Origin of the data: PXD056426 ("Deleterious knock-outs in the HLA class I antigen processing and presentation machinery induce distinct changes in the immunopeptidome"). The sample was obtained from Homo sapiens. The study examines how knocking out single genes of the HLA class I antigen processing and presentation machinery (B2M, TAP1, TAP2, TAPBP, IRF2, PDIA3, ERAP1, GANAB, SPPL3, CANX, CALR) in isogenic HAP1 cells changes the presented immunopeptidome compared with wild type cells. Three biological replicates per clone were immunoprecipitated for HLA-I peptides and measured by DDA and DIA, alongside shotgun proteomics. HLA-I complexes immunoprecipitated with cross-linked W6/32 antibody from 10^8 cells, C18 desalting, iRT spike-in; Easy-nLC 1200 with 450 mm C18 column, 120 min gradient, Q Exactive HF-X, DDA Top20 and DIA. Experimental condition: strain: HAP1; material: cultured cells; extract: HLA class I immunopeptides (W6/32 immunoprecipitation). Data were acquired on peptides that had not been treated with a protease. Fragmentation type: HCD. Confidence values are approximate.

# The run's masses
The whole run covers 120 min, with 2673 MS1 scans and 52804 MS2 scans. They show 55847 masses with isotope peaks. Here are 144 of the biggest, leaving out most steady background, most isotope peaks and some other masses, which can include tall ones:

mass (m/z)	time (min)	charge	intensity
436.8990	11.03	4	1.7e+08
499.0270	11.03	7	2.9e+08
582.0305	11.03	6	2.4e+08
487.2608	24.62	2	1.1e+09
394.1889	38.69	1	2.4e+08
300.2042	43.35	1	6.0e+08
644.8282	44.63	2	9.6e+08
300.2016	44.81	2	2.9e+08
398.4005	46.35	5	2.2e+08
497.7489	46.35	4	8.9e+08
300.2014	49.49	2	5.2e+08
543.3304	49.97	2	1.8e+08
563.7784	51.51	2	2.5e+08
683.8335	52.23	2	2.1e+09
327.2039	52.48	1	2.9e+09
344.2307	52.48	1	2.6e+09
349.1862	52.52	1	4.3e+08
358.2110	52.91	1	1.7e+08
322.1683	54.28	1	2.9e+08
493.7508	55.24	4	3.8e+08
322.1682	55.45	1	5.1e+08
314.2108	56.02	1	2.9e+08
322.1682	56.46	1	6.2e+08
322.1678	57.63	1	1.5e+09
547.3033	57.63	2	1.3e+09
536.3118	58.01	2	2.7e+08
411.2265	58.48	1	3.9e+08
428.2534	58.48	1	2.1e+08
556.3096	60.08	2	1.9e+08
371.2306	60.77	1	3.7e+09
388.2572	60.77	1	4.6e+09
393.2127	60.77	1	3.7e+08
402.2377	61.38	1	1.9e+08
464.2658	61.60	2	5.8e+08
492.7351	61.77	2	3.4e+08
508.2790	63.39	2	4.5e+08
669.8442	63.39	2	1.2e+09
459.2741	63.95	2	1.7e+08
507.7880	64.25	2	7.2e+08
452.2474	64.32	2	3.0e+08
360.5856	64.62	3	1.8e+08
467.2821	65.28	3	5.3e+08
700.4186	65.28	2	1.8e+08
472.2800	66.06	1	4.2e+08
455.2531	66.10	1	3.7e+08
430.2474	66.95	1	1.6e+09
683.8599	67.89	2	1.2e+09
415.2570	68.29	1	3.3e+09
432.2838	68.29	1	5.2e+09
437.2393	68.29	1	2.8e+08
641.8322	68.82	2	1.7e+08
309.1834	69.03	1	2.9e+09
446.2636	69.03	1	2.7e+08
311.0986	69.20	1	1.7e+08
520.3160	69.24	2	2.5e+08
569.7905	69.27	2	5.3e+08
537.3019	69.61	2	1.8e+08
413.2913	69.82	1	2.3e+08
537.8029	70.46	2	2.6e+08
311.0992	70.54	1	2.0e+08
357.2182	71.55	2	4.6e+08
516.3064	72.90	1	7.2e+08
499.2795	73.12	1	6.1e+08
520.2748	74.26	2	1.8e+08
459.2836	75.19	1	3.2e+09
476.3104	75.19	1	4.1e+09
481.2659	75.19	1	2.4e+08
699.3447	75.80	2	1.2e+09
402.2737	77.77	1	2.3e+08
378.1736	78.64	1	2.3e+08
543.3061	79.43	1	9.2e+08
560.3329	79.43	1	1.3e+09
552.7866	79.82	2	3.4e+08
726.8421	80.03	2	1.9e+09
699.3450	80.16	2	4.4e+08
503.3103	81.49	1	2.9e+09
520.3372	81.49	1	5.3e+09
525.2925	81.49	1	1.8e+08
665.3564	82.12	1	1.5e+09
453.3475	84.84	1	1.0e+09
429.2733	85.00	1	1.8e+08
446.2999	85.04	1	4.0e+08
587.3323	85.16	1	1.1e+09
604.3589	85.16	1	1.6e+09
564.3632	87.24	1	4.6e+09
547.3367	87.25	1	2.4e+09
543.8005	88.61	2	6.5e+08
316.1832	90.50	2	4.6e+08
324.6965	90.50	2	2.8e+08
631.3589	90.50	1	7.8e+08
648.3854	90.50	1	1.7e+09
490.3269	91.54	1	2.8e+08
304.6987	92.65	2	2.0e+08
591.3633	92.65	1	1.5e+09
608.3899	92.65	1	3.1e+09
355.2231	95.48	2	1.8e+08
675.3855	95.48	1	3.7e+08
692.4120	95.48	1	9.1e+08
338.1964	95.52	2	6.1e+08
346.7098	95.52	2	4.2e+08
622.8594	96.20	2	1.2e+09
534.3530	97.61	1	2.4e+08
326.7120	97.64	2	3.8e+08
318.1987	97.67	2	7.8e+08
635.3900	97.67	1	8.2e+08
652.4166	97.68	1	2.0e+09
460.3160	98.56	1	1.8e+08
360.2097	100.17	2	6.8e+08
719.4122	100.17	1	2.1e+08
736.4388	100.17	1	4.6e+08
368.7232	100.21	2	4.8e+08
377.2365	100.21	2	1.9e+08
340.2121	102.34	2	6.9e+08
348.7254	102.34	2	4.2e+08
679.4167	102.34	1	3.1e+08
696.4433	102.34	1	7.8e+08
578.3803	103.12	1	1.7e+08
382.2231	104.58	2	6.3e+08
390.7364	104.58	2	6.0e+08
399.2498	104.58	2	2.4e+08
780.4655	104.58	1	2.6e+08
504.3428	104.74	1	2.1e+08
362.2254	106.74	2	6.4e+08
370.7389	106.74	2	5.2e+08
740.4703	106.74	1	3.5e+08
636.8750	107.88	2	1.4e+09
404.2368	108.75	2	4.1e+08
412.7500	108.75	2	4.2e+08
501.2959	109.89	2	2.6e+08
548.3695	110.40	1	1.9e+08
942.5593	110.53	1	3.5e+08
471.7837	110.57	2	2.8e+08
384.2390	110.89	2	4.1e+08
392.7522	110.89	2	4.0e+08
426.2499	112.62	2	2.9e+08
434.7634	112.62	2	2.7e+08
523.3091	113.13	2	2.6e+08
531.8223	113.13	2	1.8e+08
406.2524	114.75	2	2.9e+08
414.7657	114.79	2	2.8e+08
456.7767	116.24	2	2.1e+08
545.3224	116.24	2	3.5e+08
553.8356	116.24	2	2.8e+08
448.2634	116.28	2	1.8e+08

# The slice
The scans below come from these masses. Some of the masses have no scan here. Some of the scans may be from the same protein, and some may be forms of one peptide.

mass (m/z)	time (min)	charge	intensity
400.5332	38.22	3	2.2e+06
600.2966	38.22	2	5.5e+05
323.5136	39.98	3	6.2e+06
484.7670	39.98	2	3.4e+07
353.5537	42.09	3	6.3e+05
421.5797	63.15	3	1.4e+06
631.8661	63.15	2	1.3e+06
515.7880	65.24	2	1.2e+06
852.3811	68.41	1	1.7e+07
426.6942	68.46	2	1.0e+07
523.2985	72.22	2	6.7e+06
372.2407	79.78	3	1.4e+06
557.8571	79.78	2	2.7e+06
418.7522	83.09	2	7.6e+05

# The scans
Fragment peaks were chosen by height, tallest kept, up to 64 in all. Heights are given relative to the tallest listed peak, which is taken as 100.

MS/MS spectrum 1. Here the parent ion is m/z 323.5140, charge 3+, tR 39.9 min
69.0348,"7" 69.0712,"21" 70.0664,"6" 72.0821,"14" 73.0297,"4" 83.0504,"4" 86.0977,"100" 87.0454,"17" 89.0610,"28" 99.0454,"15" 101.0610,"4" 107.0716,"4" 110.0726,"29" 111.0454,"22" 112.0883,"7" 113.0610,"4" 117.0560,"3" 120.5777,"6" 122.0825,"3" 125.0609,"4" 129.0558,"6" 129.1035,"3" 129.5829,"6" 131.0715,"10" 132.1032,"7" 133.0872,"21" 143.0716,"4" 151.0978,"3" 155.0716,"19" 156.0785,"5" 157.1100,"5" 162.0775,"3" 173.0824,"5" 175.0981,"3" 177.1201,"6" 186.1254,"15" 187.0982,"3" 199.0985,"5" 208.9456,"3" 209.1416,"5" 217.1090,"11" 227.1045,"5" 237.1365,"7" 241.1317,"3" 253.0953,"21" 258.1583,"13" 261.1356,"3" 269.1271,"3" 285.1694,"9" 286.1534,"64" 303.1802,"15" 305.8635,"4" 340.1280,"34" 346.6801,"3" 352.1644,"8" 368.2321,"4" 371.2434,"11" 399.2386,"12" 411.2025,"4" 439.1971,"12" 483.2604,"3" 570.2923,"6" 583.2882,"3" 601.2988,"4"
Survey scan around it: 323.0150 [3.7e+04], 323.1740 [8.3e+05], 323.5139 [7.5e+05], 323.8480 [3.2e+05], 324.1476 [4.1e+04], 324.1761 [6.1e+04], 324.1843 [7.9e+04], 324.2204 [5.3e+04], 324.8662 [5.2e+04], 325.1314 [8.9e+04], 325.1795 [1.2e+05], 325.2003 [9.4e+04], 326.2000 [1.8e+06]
Identified fragments: 132.1032 (y1 +L) | 368.2321 (y3 +HV) | 483.2604 (y4 +D) | 570.2923 (y5 +S) | 286.1534 (b2 +RE) | 399.2386 (b3 +I) | 601.2988 (b5 +SD) | 269.1271 (b2-NH3) | 583.2882 (b5-H2O) | 258.1583 (a2) | 371.2434 (a3) | 340.1280 (internal-SDH) | 352.1644 (internal-DHV) | 439.1971 (internal-SDHV) | 72.0821 (V immonium) | 86.0977 (L/I immonium) | 110.0726 (H immonium) | 112.0883 (R-NH3 immonium)
Leading candidate: REISDHVL - 99%

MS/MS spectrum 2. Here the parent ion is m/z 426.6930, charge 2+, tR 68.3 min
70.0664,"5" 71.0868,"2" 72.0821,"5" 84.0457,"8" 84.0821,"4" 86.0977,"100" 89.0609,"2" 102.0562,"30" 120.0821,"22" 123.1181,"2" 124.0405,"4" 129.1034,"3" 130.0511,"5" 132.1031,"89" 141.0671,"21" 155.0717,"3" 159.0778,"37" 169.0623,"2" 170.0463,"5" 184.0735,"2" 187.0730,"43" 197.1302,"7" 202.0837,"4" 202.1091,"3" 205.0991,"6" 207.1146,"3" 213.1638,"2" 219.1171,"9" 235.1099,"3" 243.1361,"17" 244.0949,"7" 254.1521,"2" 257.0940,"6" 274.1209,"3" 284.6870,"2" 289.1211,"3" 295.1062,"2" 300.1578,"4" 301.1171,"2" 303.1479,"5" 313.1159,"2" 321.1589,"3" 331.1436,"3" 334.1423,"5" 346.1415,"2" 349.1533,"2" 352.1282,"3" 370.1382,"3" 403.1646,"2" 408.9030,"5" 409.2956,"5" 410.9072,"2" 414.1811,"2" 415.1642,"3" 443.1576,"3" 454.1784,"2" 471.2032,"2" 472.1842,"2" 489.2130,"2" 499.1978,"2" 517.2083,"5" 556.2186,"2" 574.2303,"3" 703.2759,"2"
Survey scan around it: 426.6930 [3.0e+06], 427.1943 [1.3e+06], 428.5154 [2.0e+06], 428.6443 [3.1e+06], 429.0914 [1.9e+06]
Identified fragments: 132.1031 (y1 +L) | 187.0730 (b2 +GE) | 244.0949 (b3 +G) | 301.1171 (b4 +G) | 243.1361 (y2-H2O) | 300.1578 (y3-H2O) | 169.0623 (b2-H2O) | 370.1382 (b5-H2O) | 517.2083 (b6-H2O) | 574.2303 (b7-H2O) | 703.2759 (b8-H2O) | 159.0778 (a2) | 184.0735 (internal-GGS-H2O) | 202.0837 (internal-GGS) | 205.0991 (internal-FG) | 207.1146 (internal-SF-CO) | 235.1099 (internal-SF) | 334.1423 (internal-FGE) | 349.1533 (internal-GGSF) | 84.0457 (E-H2O immonium) | 86.0977 (L/I immonium) | 102.0562 (E immonium) | 120.0821 (F immonium)
Leading candidate: GEGGSFGEL - 90%

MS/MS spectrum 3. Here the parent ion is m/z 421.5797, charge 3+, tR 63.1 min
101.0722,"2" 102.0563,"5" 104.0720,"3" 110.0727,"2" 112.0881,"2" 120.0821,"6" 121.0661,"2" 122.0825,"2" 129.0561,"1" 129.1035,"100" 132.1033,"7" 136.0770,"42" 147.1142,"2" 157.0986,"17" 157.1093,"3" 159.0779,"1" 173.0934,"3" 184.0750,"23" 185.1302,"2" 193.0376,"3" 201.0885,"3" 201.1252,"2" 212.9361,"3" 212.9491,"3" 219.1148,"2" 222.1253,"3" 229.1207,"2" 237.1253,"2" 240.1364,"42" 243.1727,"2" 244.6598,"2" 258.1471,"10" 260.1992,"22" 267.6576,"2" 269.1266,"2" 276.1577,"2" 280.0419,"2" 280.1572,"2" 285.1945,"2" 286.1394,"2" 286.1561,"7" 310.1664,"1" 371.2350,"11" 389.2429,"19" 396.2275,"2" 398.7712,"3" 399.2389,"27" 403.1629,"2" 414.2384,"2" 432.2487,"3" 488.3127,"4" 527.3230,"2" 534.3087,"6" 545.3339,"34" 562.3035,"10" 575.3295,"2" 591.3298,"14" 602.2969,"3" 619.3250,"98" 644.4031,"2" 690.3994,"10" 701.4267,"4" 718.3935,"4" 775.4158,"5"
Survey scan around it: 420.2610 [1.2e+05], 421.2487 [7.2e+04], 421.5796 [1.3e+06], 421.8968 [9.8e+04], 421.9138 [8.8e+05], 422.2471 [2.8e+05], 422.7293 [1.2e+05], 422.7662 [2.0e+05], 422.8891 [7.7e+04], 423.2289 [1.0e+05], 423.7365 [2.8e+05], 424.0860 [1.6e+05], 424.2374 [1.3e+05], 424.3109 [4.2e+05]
Identified fragments: 132.1033 (y1 +L) | 260.1992 (y2 +K) | 389.2429 (y3 +E) | 488.3127 (y4 +V) | 244.6598 (y4²⁺) | 545.3339 (y5 +G) | 644.4031 (y6 +V) | 701.4267 (y7 +G) | 286.1561 (b2 +RE) | 399.2389 (b3 +L) | 562.3035 (b4 +Y) | 619.3250 (b5 +G) | 310.1664 (b5²⁺) | 718.3935 (b6 +V) | 775.4158 (b7 +G) | 243.1727 (y2-NH3) | 371.2350 (y3-H2O) | 527.3230 (y5-H2O) | 269.1266 (b2-NH3) | 602.2969 (b5-NH3) | 534.3087 (a4) | 591.3298 (a5) | 690.3994 (a6) | 129.1035 (internal-GV-CO) | 157.0986 (internal-GV) | 201.1252 (internal-VE-CO) | 229.1207 (internal-VE) | 240.1364 (internal-EK-H2O) | 258.1471 (internal-EK) | 286.1394 (internal-GVE) | 414.2384 (internal-GVEK) | 102.0563 (E immonium) | 112.0881 (R-NH3 immonium) | 136.0770 (Y immonium)
Leading candidate: RELYGVGVEKL - 99%

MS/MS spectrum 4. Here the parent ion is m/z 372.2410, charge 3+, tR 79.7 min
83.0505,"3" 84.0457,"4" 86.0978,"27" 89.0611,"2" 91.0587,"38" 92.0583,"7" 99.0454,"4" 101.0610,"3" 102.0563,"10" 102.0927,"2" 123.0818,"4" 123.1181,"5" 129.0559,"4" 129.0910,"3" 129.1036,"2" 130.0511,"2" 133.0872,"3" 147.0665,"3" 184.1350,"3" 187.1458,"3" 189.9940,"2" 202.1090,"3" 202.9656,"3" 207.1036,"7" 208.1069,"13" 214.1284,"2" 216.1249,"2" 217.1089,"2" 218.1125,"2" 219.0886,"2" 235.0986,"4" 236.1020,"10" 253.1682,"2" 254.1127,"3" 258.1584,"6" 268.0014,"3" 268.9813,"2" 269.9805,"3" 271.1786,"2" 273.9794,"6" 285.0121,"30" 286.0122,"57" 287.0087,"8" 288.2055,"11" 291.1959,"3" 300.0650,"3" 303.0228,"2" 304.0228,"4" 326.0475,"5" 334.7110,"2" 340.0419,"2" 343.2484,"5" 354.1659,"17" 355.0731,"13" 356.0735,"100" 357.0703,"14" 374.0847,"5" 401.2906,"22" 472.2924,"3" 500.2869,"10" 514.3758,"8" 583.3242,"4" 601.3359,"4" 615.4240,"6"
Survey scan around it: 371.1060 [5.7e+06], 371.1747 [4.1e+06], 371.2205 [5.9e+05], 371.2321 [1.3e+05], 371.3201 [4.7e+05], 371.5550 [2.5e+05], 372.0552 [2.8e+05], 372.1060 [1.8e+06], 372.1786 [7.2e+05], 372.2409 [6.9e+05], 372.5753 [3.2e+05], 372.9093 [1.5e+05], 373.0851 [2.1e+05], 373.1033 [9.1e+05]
Identified fragments: 288.2055 (y2 +RL) | 401.2906 (y3 +I) | 514.3758 (y4 +L) | 615.4240 (y5 +T) | 258.1584 (b2 +RT) | 500.2869 (b4 +LE) | 601.3359 (b5 +T) | 271.1786 (y2-NH3) | 583.3242 (b5-H2O) | 343.2484 (a3) | 472.2924 (a4) | 84.0457 (E-H2O immonium) | 86.0978 (L/I immonium) | 102.0563 (E immonium)
Leading candidate: RTLETLIRL - 99%

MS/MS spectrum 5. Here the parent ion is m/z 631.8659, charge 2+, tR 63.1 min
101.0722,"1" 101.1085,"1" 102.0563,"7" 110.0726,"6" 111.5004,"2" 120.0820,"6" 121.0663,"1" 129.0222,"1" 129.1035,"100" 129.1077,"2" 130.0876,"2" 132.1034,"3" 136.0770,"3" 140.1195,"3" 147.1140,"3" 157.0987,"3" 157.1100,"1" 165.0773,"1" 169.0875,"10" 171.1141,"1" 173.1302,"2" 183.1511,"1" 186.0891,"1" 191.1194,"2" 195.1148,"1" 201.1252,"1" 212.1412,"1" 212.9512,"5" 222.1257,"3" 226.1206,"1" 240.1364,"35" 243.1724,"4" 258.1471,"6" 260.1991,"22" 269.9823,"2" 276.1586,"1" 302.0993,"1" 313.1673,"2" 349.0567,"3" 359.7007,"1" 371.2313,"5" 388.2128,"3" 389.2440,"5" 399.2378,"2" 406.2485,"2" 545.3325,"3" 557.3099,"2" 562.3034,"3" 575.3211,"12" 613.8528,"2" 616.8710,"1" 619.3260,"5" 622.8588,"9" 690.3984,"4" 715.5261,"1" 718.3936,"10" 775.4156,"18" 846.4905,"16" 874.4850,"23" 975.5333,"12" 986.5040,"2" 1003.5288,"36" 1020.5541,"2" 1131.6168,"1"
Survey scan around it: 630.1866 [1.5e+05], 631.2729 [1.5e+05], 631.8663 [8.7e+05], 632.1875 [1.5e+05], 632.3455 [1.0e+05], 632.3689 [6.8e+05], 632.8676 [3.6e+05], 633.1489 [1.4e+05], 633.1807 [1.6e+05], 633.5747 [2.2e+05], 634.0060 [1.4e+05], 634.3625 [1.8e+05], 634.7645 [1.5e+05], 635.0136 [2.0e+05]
Same neutral mass as scan 3, at another charge and at about the same time. Recurring here: that scan's b4, b5, b6, b7, y1, y2, y3 and y5.
Identified fragments: 132.1034 (y1 +L) | 260.1991 (y2 +K) | 389.2440 (y3 +E) | 545.3325 (y5 +GV) | 399.2378 (b3 +REL) | 562.3034 (b4 +Y) | 619.3260 (b5 +G) | 718.3936 (b6 +V) | 359.7007 (b6²⁺) | 775.4156 (b7 +G) | 388.2128 (b7²⁺) | 874.4850 (b8 +V) | 1003.5288 (b9 +E) | 1131.6168 (b10 +K) | 243.1724 (y2-NH3) | 371.2313 (y3-H2O) | 986.5040 (b9-NH3) | 557.3099 (b10-H2O²⁺) | 690.3984 (a6) | 846.4905 (a8) | 975.5333 (a9) | 622.8588 (p-H2O²⁺) | 129.1035 (internal-GV-CO) | 157.0987 (internal-GV) | 240.1364 (internal-EK-H2O) | 258.1471 (internal-EK) | 101.1085 (K immonium) | 102.0563 (E immonium) | 136.0770 (Y immonium)
Leading candidate: RELYGVGVEKL - 99%

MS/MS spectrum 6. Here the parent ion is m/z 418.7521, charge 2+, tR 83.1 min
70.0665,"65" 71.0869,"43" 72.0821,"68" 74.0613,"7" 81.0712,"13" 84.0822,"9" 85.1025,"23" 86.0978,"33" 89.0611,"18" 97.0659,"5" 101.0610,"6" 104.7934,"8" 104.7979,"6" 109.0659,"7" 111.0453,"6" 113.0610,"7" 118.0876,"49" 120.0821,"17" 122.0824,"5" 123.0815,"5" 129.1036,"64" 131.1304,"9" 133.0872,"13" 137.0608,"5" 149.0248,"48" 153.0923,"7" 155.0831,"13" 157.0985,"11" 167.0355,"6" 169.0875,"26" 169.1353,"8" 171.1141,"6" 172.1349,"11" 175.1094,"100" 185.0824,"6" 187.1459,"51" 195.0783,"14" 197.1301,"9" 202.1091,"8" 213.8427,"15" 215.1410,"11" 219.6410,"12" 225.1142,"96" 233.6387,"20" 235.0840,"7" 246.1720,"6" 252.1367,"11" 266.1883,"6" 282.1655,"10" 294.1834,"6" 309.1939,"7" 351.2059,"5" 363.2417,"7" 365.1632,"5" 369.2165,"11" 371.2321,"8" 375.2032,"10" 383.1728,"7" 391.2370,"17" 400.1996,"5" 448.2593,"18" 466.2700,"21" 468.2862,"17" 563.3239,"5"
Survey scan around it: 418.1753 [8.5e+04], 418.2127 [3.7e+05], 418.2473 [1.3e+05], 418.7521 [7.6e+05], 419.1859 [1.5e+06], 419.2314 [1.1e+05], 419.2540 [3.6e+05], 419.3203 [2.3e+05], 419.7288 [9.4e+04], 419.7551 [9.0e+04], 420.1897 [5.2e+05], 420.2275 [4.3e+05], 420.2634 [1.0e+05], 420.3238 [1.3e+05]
Identified fragments: 371.2321 (y4) | 468.2862 (y5 +P) | 215.1410 (b2 +TL) | 369.2165 (b4 +PG) | 466.2700 (b5 +P) | 197.1301 (b2-H2O) | 294.1834 (b3-H2O) | 351.2059 (b4-H2O) | 448.2593 (b5-H2O) | 74.0613 (a1) | 187.1459 (a2) | 252.1367 (internal-PGP) | 70.0665 (P immonium) | 72.0821 (V immonium) | 86.0978 (L/I immonium)
Leading candidate: TLPGPVGVP - 80% / something else - 20%

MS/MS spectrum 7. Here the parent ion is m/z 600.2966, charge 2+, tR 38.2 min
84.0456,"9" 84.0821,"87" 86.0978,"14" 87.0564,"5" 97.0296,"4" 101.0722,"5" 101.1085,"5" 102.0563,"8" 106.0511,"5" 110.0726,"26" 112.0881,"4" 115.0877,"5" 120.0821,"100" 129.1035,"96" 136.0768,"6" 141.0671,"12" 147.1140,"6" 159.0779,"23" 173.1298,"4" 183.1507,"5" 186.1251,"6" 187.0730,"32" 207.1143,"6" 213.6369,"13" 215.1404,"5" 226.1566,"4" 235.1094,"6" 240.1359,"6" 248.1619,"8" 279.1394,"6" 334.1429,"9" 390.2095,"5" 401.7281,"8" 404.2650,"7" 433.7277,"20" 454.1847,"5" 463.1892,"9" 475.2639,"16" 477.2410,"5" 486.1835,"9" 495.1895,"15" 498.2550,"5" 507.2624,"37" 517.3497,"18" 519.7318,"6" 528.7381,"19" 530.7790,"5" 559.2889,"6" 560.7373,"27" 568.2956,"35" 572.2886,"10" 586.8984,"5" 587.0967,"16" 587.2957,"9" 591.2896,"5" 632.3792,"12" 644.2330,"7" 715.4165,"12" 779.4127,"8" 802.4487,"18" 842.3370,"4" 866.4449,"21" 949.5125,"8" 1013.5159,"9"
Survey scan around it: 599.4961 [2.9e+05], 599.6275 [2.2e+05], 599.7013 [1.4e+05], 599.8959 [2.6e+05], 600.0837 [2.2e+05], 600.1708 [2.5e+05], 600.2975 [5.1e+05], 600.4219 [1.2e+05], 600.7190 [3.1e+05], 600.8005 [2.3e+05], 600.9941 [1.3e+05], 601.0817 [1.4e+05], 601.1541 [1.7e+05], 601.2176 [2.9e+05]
Identified fragments: 147.1140 (y1 +K) | 248.1619 (y2 +T) | 404.2650 (y3 +R) | 517.3497 (y4 +L) | 632.3792 (y5 +D) | 779.4127 (y6 +M(ox)) | 390.2095 (y6²⁺) | 866.4449 (y7 +S) | 433.7277 (y7²⁺) | 1013.5159 (y8 +F) | 507.2624 (y8²⁺) | 187.0730 (b2 +GE) | 334.1429 (b3 +F) | 129.1035 (y1-H2O) | 715.4165 (y6-CH4SO) | 802.4487 (y7-CH4SO) | 401.7281 (y7-CH4SO²⁺) | 949.5125 (y8-CH4SO) | 475.2639 (y8-CH4SO²⁺) | 498.2550 (y8-H2O²⁺) | 159.0779 (a2) | 568.2956 (p-CH4SO²⁺) | 591.2896 (p-H2O²⁺) | 463.1892 (internal-SM(ox)DL) | 84.0456 (E-H2O immonium) | 84.0821 (K-NH3 immonium) | 86.0978 (L/I immonium) | 101.1085 (K immonium) | 102.0563 (E immonium) | 112.0881 (R-NH3 immonium) | 120.0821 (F immonium)
Leading candidate: GEFSM(ox)DLRTK - 99%

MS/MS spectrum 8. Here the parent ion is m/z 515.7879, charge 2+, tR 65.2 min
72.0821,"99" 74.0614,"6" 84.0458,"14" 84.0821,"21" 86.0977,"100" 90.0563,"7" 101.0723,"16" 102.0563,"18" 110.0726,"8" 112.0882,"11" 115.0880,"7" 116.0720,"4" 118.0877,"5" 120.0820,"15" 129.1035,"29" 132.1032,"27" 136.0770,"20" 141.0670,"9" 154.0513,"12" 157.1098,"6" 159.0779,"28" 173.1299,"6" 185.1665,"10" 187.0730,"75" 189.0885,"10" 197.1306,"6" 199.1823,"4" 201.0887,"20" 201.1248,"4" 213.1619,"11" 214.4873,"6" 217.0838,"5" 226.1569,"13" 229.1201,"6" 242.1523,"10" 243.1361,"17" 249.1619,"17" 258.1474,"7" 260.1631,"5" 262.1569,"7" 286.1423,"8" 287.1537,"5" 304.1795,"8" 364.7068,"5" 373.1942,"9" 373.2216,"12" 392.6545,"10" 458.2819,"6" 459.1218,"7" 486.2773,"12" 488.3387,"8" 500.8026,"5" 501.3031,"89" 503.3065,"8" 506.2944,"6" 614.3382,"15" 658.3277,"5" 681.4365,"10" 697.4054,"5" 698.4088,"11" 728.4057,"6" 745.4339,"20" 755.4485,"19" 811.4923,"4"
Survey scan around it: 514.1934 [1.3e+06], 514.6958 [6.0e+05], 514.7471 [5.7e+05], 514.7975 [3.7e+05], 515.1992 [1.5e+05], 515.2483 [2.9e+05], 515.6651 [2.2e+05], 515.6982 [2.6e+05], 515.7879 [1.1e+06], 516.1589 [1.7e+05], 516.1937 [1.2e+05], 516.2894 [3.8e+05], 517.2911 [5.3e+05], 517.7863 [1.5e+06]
Identified fragments: 132.1032 (y1 +L) | 260.1631 (y2 +Q) | 745.4339 (y6) | 373.2216 (y6²⁺) | 187.0730 (b2 +GE) | 286.1423 (b3 +V) | 658.3277 (b6 +PKM(ox)) | 242.1523 (y2-H2O) | 243.1361 (y2-NH3) | 681.4365 (y6-CH4SO) | 728.4057 (y6-NH3) | 364.7068 (y6-NH3²⁺) | 159.0779 (a2) | 258.1474 (a3) | 197.1306 (internal-VP) | 201.1248 (internal-EV-CO) | 226.1569 (internal-PK) | 229.1201 (internal-EV) | 373.1942 (internal-PKM(ox)) | 486.2773 (internal-PKM(ox)I) | 614.3382 (internal-PKM(ox)IQ) | 72.0821 (V immonium) | 84.0458 (E-H2O immonium) | 84.0821 (K-NH3 immonium) | 86.0977 (L/I immonium) | 101.0723 (Q immonium) | 102.0563 (E immonium)
Leading candidate: GEVPKM(ox)IQL - 99%

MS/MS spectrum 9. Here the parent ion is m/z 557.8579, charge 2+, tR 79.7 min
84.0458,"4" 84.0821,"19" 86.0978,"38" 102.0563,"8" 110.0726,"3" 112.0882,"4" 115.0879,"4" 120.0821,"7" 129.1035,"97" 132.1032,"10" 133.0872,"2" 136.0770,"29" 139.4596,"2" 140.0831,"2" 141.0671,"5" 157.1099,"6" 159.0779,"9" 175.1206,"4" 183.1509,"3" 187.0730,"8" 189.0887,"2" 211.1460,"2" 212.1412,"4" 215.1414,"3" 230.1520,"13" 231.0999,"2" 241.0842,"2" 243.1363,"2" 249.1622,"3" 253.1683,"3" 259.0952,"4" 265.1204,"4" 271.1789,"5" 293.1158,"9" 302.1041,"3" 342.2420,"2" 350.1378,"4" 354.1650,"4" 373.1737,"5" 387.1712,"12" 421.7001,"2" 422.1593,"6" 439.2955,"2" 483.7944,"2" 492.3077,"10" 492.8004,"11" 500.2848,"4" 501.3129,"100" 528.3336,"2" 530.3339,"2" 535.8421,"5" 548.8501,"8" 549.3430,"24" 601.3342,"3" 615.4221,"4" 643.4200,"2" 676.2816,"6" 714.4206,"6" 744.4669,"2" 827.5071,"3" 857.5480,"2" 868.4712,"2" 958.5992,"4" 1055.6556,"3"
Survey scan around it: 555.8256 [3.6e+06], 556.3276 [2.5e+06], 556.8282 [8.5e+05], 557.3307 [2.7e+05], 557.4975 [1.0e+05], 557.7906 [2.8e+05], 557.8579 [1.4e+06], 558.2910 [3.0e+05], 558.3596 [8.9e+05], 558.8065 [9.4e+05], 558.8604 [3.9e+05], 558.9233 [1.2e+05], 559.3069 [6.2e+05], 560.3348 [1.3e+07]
Same neutral mass as scan 4, at another charge and at about the same time. Shared peaks include that scan's b4, b5 and y5.
Identified fragments: 132.1032 (y1 +L) | 615.4221 (y5) | 744.4669 (y6 +E) | 857.5480 (y7 +L) | 958.5992 (y8 +T) | 500.2848 (b4) | 601.3342 (b5 +T) | 714.4206 (b6 +L) | 827.5071 (b7 +I) | 492.3077 (b8²⁺ +R) | 271.1789 (y2-NH3) | 483.7944 (b8-NH3²⁺) | 548.8501 (p-H2O²⁺) | 549.3430 (p-NH3²⁺) | 84.0458 (E-H2O immonium) | 86.0978 (L/I immonium) | 102.0563 (E immonium) | 112.0882 (R-NH3 immonium)
Leading candidate: RTLETLIRL - 99%

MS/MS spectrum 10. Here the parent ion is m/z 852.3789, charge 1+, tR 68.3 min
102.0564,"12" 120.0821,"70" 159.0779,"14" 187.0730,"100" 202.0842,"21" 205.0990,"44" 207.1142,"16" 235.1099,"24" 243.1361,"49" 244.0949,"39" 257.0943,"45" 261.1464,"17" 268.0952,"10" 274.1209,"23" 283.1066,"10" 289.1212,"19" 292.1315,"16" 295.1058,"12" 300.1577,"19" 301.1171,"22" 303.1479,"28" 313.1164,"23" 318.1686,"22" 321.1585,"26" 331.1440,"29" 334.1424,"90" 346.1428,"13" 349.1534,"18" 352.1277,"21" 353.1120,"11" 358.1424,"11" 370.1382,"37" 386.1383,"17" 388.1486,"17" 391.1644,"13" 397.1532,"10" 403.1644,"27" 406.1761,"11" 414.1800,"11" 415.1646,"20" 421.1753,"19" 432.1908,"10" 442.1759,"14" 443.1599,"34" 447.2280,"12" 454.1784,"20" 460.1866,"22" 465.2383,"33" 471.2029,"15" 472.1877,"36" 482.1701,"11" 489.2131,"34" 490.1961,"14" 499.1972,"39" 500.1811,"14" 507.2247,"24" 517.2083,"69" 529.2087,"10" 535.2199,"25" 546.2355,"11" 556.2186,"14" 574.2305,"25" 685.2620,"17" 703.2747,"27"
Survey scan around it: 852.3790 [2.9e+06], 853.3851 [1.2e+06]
The same neutral mass as scan 2, at another charge and at about the same time. The peaks in common include that scan's b2, b3 and b4.
Identified fragments: 261.1464 (y2 +EL) | 318.1686 (y3 +G) | 465.2383 (y4 +F) | 187.0730 (b2 +GE) | 244.0949 (b3 +G) | 301.1171 (b4 +G) | 388.1486 (b5 +S) | 535.2199 (b6 +F) | 243.1361 (y2-H2O) | 300.1577 (y3-H2O) | 447.2280 (y4-H2O) | 283.1066 (b4-H2O) | 370.1382 (b5-H2O) | 517.2083 (b6-H2O) | 574.2305 (b7-H2O) | 703.2747 (b8-H2O) | 159.0779 (a2) | 507.2247 (a6) | 202.0842 (internal-GGS) | 274.1209 (internal-GSF-H2O) | 292.1315 (internal-GSF) | 334.1424 (internal-FGE) | 349.1534 (internal-GGSF) | 421.1753 (internal-SFGE) | 102.0564 (E immonium) | 120.0821 (F immonium)
Leading candidate: GEGGSFGEL - 99%

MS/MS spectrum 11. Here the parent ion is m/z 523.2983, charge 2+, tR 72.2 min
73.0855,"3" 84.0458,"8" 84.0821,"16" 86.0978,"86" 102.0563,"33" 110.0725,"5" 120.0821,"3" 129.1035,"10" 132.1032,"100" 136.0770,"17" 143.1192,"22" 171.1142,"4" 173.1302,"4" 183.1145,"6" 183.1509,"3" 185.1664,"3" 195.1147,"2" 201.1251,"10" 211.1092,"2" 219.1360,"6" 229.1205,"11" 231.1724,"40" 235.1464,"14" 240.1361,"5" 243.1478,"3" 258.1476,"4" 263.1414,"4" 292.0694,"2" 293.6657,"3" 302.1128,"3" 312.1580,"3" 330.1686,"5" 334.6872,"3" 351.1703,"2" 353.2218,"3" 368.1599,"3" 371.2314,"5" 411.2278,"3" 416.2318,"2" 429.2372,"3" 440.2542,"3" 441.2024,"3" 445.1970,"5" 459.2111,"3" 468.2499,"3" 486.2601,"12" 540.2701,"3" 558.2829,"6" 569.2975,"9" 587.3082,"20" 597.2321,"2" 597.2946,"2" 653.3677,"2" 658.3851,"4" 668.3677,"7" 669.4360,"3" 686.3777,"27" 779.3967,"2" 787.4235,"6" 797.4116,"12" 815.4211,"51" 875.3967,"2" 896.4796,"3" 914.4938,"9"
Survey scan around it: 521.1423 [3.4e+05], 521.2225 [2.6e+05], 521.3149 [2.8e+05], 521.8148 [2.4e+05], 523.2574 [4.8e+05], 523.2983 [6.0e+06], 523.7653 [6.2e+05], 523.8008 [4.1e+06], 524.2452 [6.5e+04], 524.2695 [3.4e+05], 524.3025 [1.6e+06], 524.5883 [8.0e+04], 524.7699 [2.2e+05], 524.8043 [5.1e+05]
Identified fragments: 132.1032 (y1 +L) | 231.1724 (y2 +V) | 258.1476 (b2 +KE) | 371.2314 (b3 +L) | 486.2601 (b4 +D) | 587.3082 (b5 +T) | 686.3777 (b6 +V) | 815.4211 (b7 +E) | 914.4938 (b8 +V) | 240.1361 (b2-H2O) | 353.2218 (b3-H2O) | 468.2499 (b4-H2O) | 569.2975 (b5-H2O) | 668.3677 (b6-H2O) | 334.6872 (b6-H2O²⁺) | 797.4116 (b7-H2O) | 896.4796 (b8-H2O) | 658.3851 (a6) | 787.4235 (a7) | 173.1302 (internal-TV-CO) | 183.1145 (internal-TV-H2O) | 201.1251 (internal-TV) | 229.1205 (internal-LD) | 312.1580 (internal-LDT-H2O) | 330.1686 (internal-LDT) | 429.2372 (internal-LDTV) | 445.1970 (internal-DTVE) | 459.2111 (internal-ELDT) | 84.0458 (E-H2O immonium) | 84.0821 (K-NH3 immonium) | 86.0978 (L/I immonium) | 102.0563 (E immonium)
Leading candidate: KELDTVEVL - 99%

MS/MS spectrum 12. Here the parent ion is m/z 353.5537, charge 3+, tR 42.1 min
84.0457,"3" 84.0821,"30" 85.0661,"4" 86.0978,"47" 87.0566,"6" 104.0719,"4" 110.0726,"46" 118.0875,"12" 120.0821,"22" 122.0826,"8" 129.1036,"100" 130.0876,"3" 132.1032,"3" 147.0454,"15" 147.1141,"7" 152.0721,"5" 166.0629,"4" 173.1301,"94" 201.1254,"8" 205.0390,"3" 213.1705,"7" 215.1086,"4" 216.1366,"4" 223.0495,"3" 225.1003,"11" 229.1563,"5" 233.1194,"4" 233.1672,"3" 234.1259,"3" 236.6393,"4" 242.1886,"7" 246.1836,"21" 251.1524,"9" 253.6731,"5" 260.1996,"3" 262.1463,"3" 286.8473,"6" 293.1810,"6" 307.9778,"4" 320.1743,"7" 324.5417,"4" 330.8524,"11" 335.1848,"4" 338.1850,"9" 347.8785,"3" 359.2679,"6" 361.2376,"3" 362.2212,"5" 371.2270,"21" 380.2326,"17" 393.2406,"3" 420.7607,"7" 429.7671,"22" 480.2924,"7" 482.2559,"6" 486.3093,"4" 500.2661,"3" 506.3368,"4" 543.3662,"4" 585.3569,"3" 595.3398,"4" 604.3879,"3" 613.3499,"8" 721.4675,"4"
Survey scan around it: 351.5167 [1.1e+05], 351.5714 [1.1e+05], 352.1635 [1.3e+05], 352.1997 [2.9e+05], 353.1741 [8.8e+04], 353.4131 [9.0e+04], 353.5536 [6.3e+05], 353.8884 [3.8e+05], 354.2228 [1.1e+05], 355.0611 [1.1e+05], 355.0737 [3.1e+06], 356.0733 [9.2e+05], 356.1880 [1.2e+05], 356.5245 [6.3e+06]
Identified fragments: 118.0875 (y1 +V) | 246.1836 (y2 +K) | 359.2679 (y3 +I) | 506.3368 (y4 +F) | 253.6731 (y4²⁺) | 721.4675 (y6 +SK) | 361.2376 (y6²⁺) | 429.7671 (y7²⁺ +H) | 286.8473 (y7³⁺) | 486.3093 (y8²⁺ +L) | 324.5417 (y8³⁺) | 201.1254 (b2 +SL) | 338.1850 (b3 +H) | 229.1563 (y2-NH3) | 420.7607 (y7-H2O²⁺) | 320.1743 (b3-H2O) | 173.1301 (a2) | 347.8785 (p-NH3³⁺) | 216.1366 (internal-SK) | 225.1003 (internal-HS) | 242.1886 (internal-IK) | 251.1524 (internal-LH) | 500.2661 (internal-HSKF) | 84.0821 (K-NH3 immonium) | 86.0978 (L/I immonium) | 110.0726 (H immonium) | 120.0821 (F immonium)
Leading candidate: SLHSKFIKV - 99%

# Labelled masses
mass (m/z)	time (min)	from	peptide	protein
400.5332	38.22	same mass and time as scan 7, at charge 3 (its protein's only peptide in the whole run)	GEFSM(ox)DLRTK	PFN1 (rests on one peptide)
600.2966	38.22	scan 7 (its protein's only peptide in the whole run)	GEFSM(ox)DLRTK	PFN1 (rests on one peptide)
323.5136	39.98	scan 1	REISDHVL	MCM3
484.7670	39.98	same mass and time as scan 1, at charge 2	REISDHVL	MCM3
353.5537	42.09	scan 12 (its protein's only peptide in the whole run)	SLHSKFIKV	FOXO4 (rests on one peptide)
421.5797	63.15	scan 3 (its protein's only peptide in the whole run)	RELYGVGVEKL	RFC3 (rests on one peptide)
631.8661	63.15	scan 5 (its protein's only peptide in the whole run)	RELYGVGVEKL	RFC3 (rests on one peptide)
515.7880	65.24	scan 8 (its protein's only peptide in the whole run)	GEVPKM(ox)IQL	DZIP1 (rests on one peptide)
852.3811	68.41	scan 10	GEGGSFGEL	PRKAR1A
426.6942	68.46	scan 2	GEGGSFGEL	PRKAR1A
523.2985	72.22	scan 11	KELDTVEVL	NISCH
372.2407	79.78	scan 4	RTLETLIRL	MCM3
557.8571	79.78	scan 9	RTLETLIRL	MCM3
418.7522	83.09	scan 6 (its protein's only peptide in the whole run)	TLPGPVGVP (uncertain)	COL4A2, if the peptide is right (rests on one peptide)

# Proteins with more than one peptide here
- Scans 1, 4 and 9: 2 peptides of DNA replication licensing factor MCM3 (MCM3, P25205). These scans cover residues 495-502 and 616-624 of its 808 residues.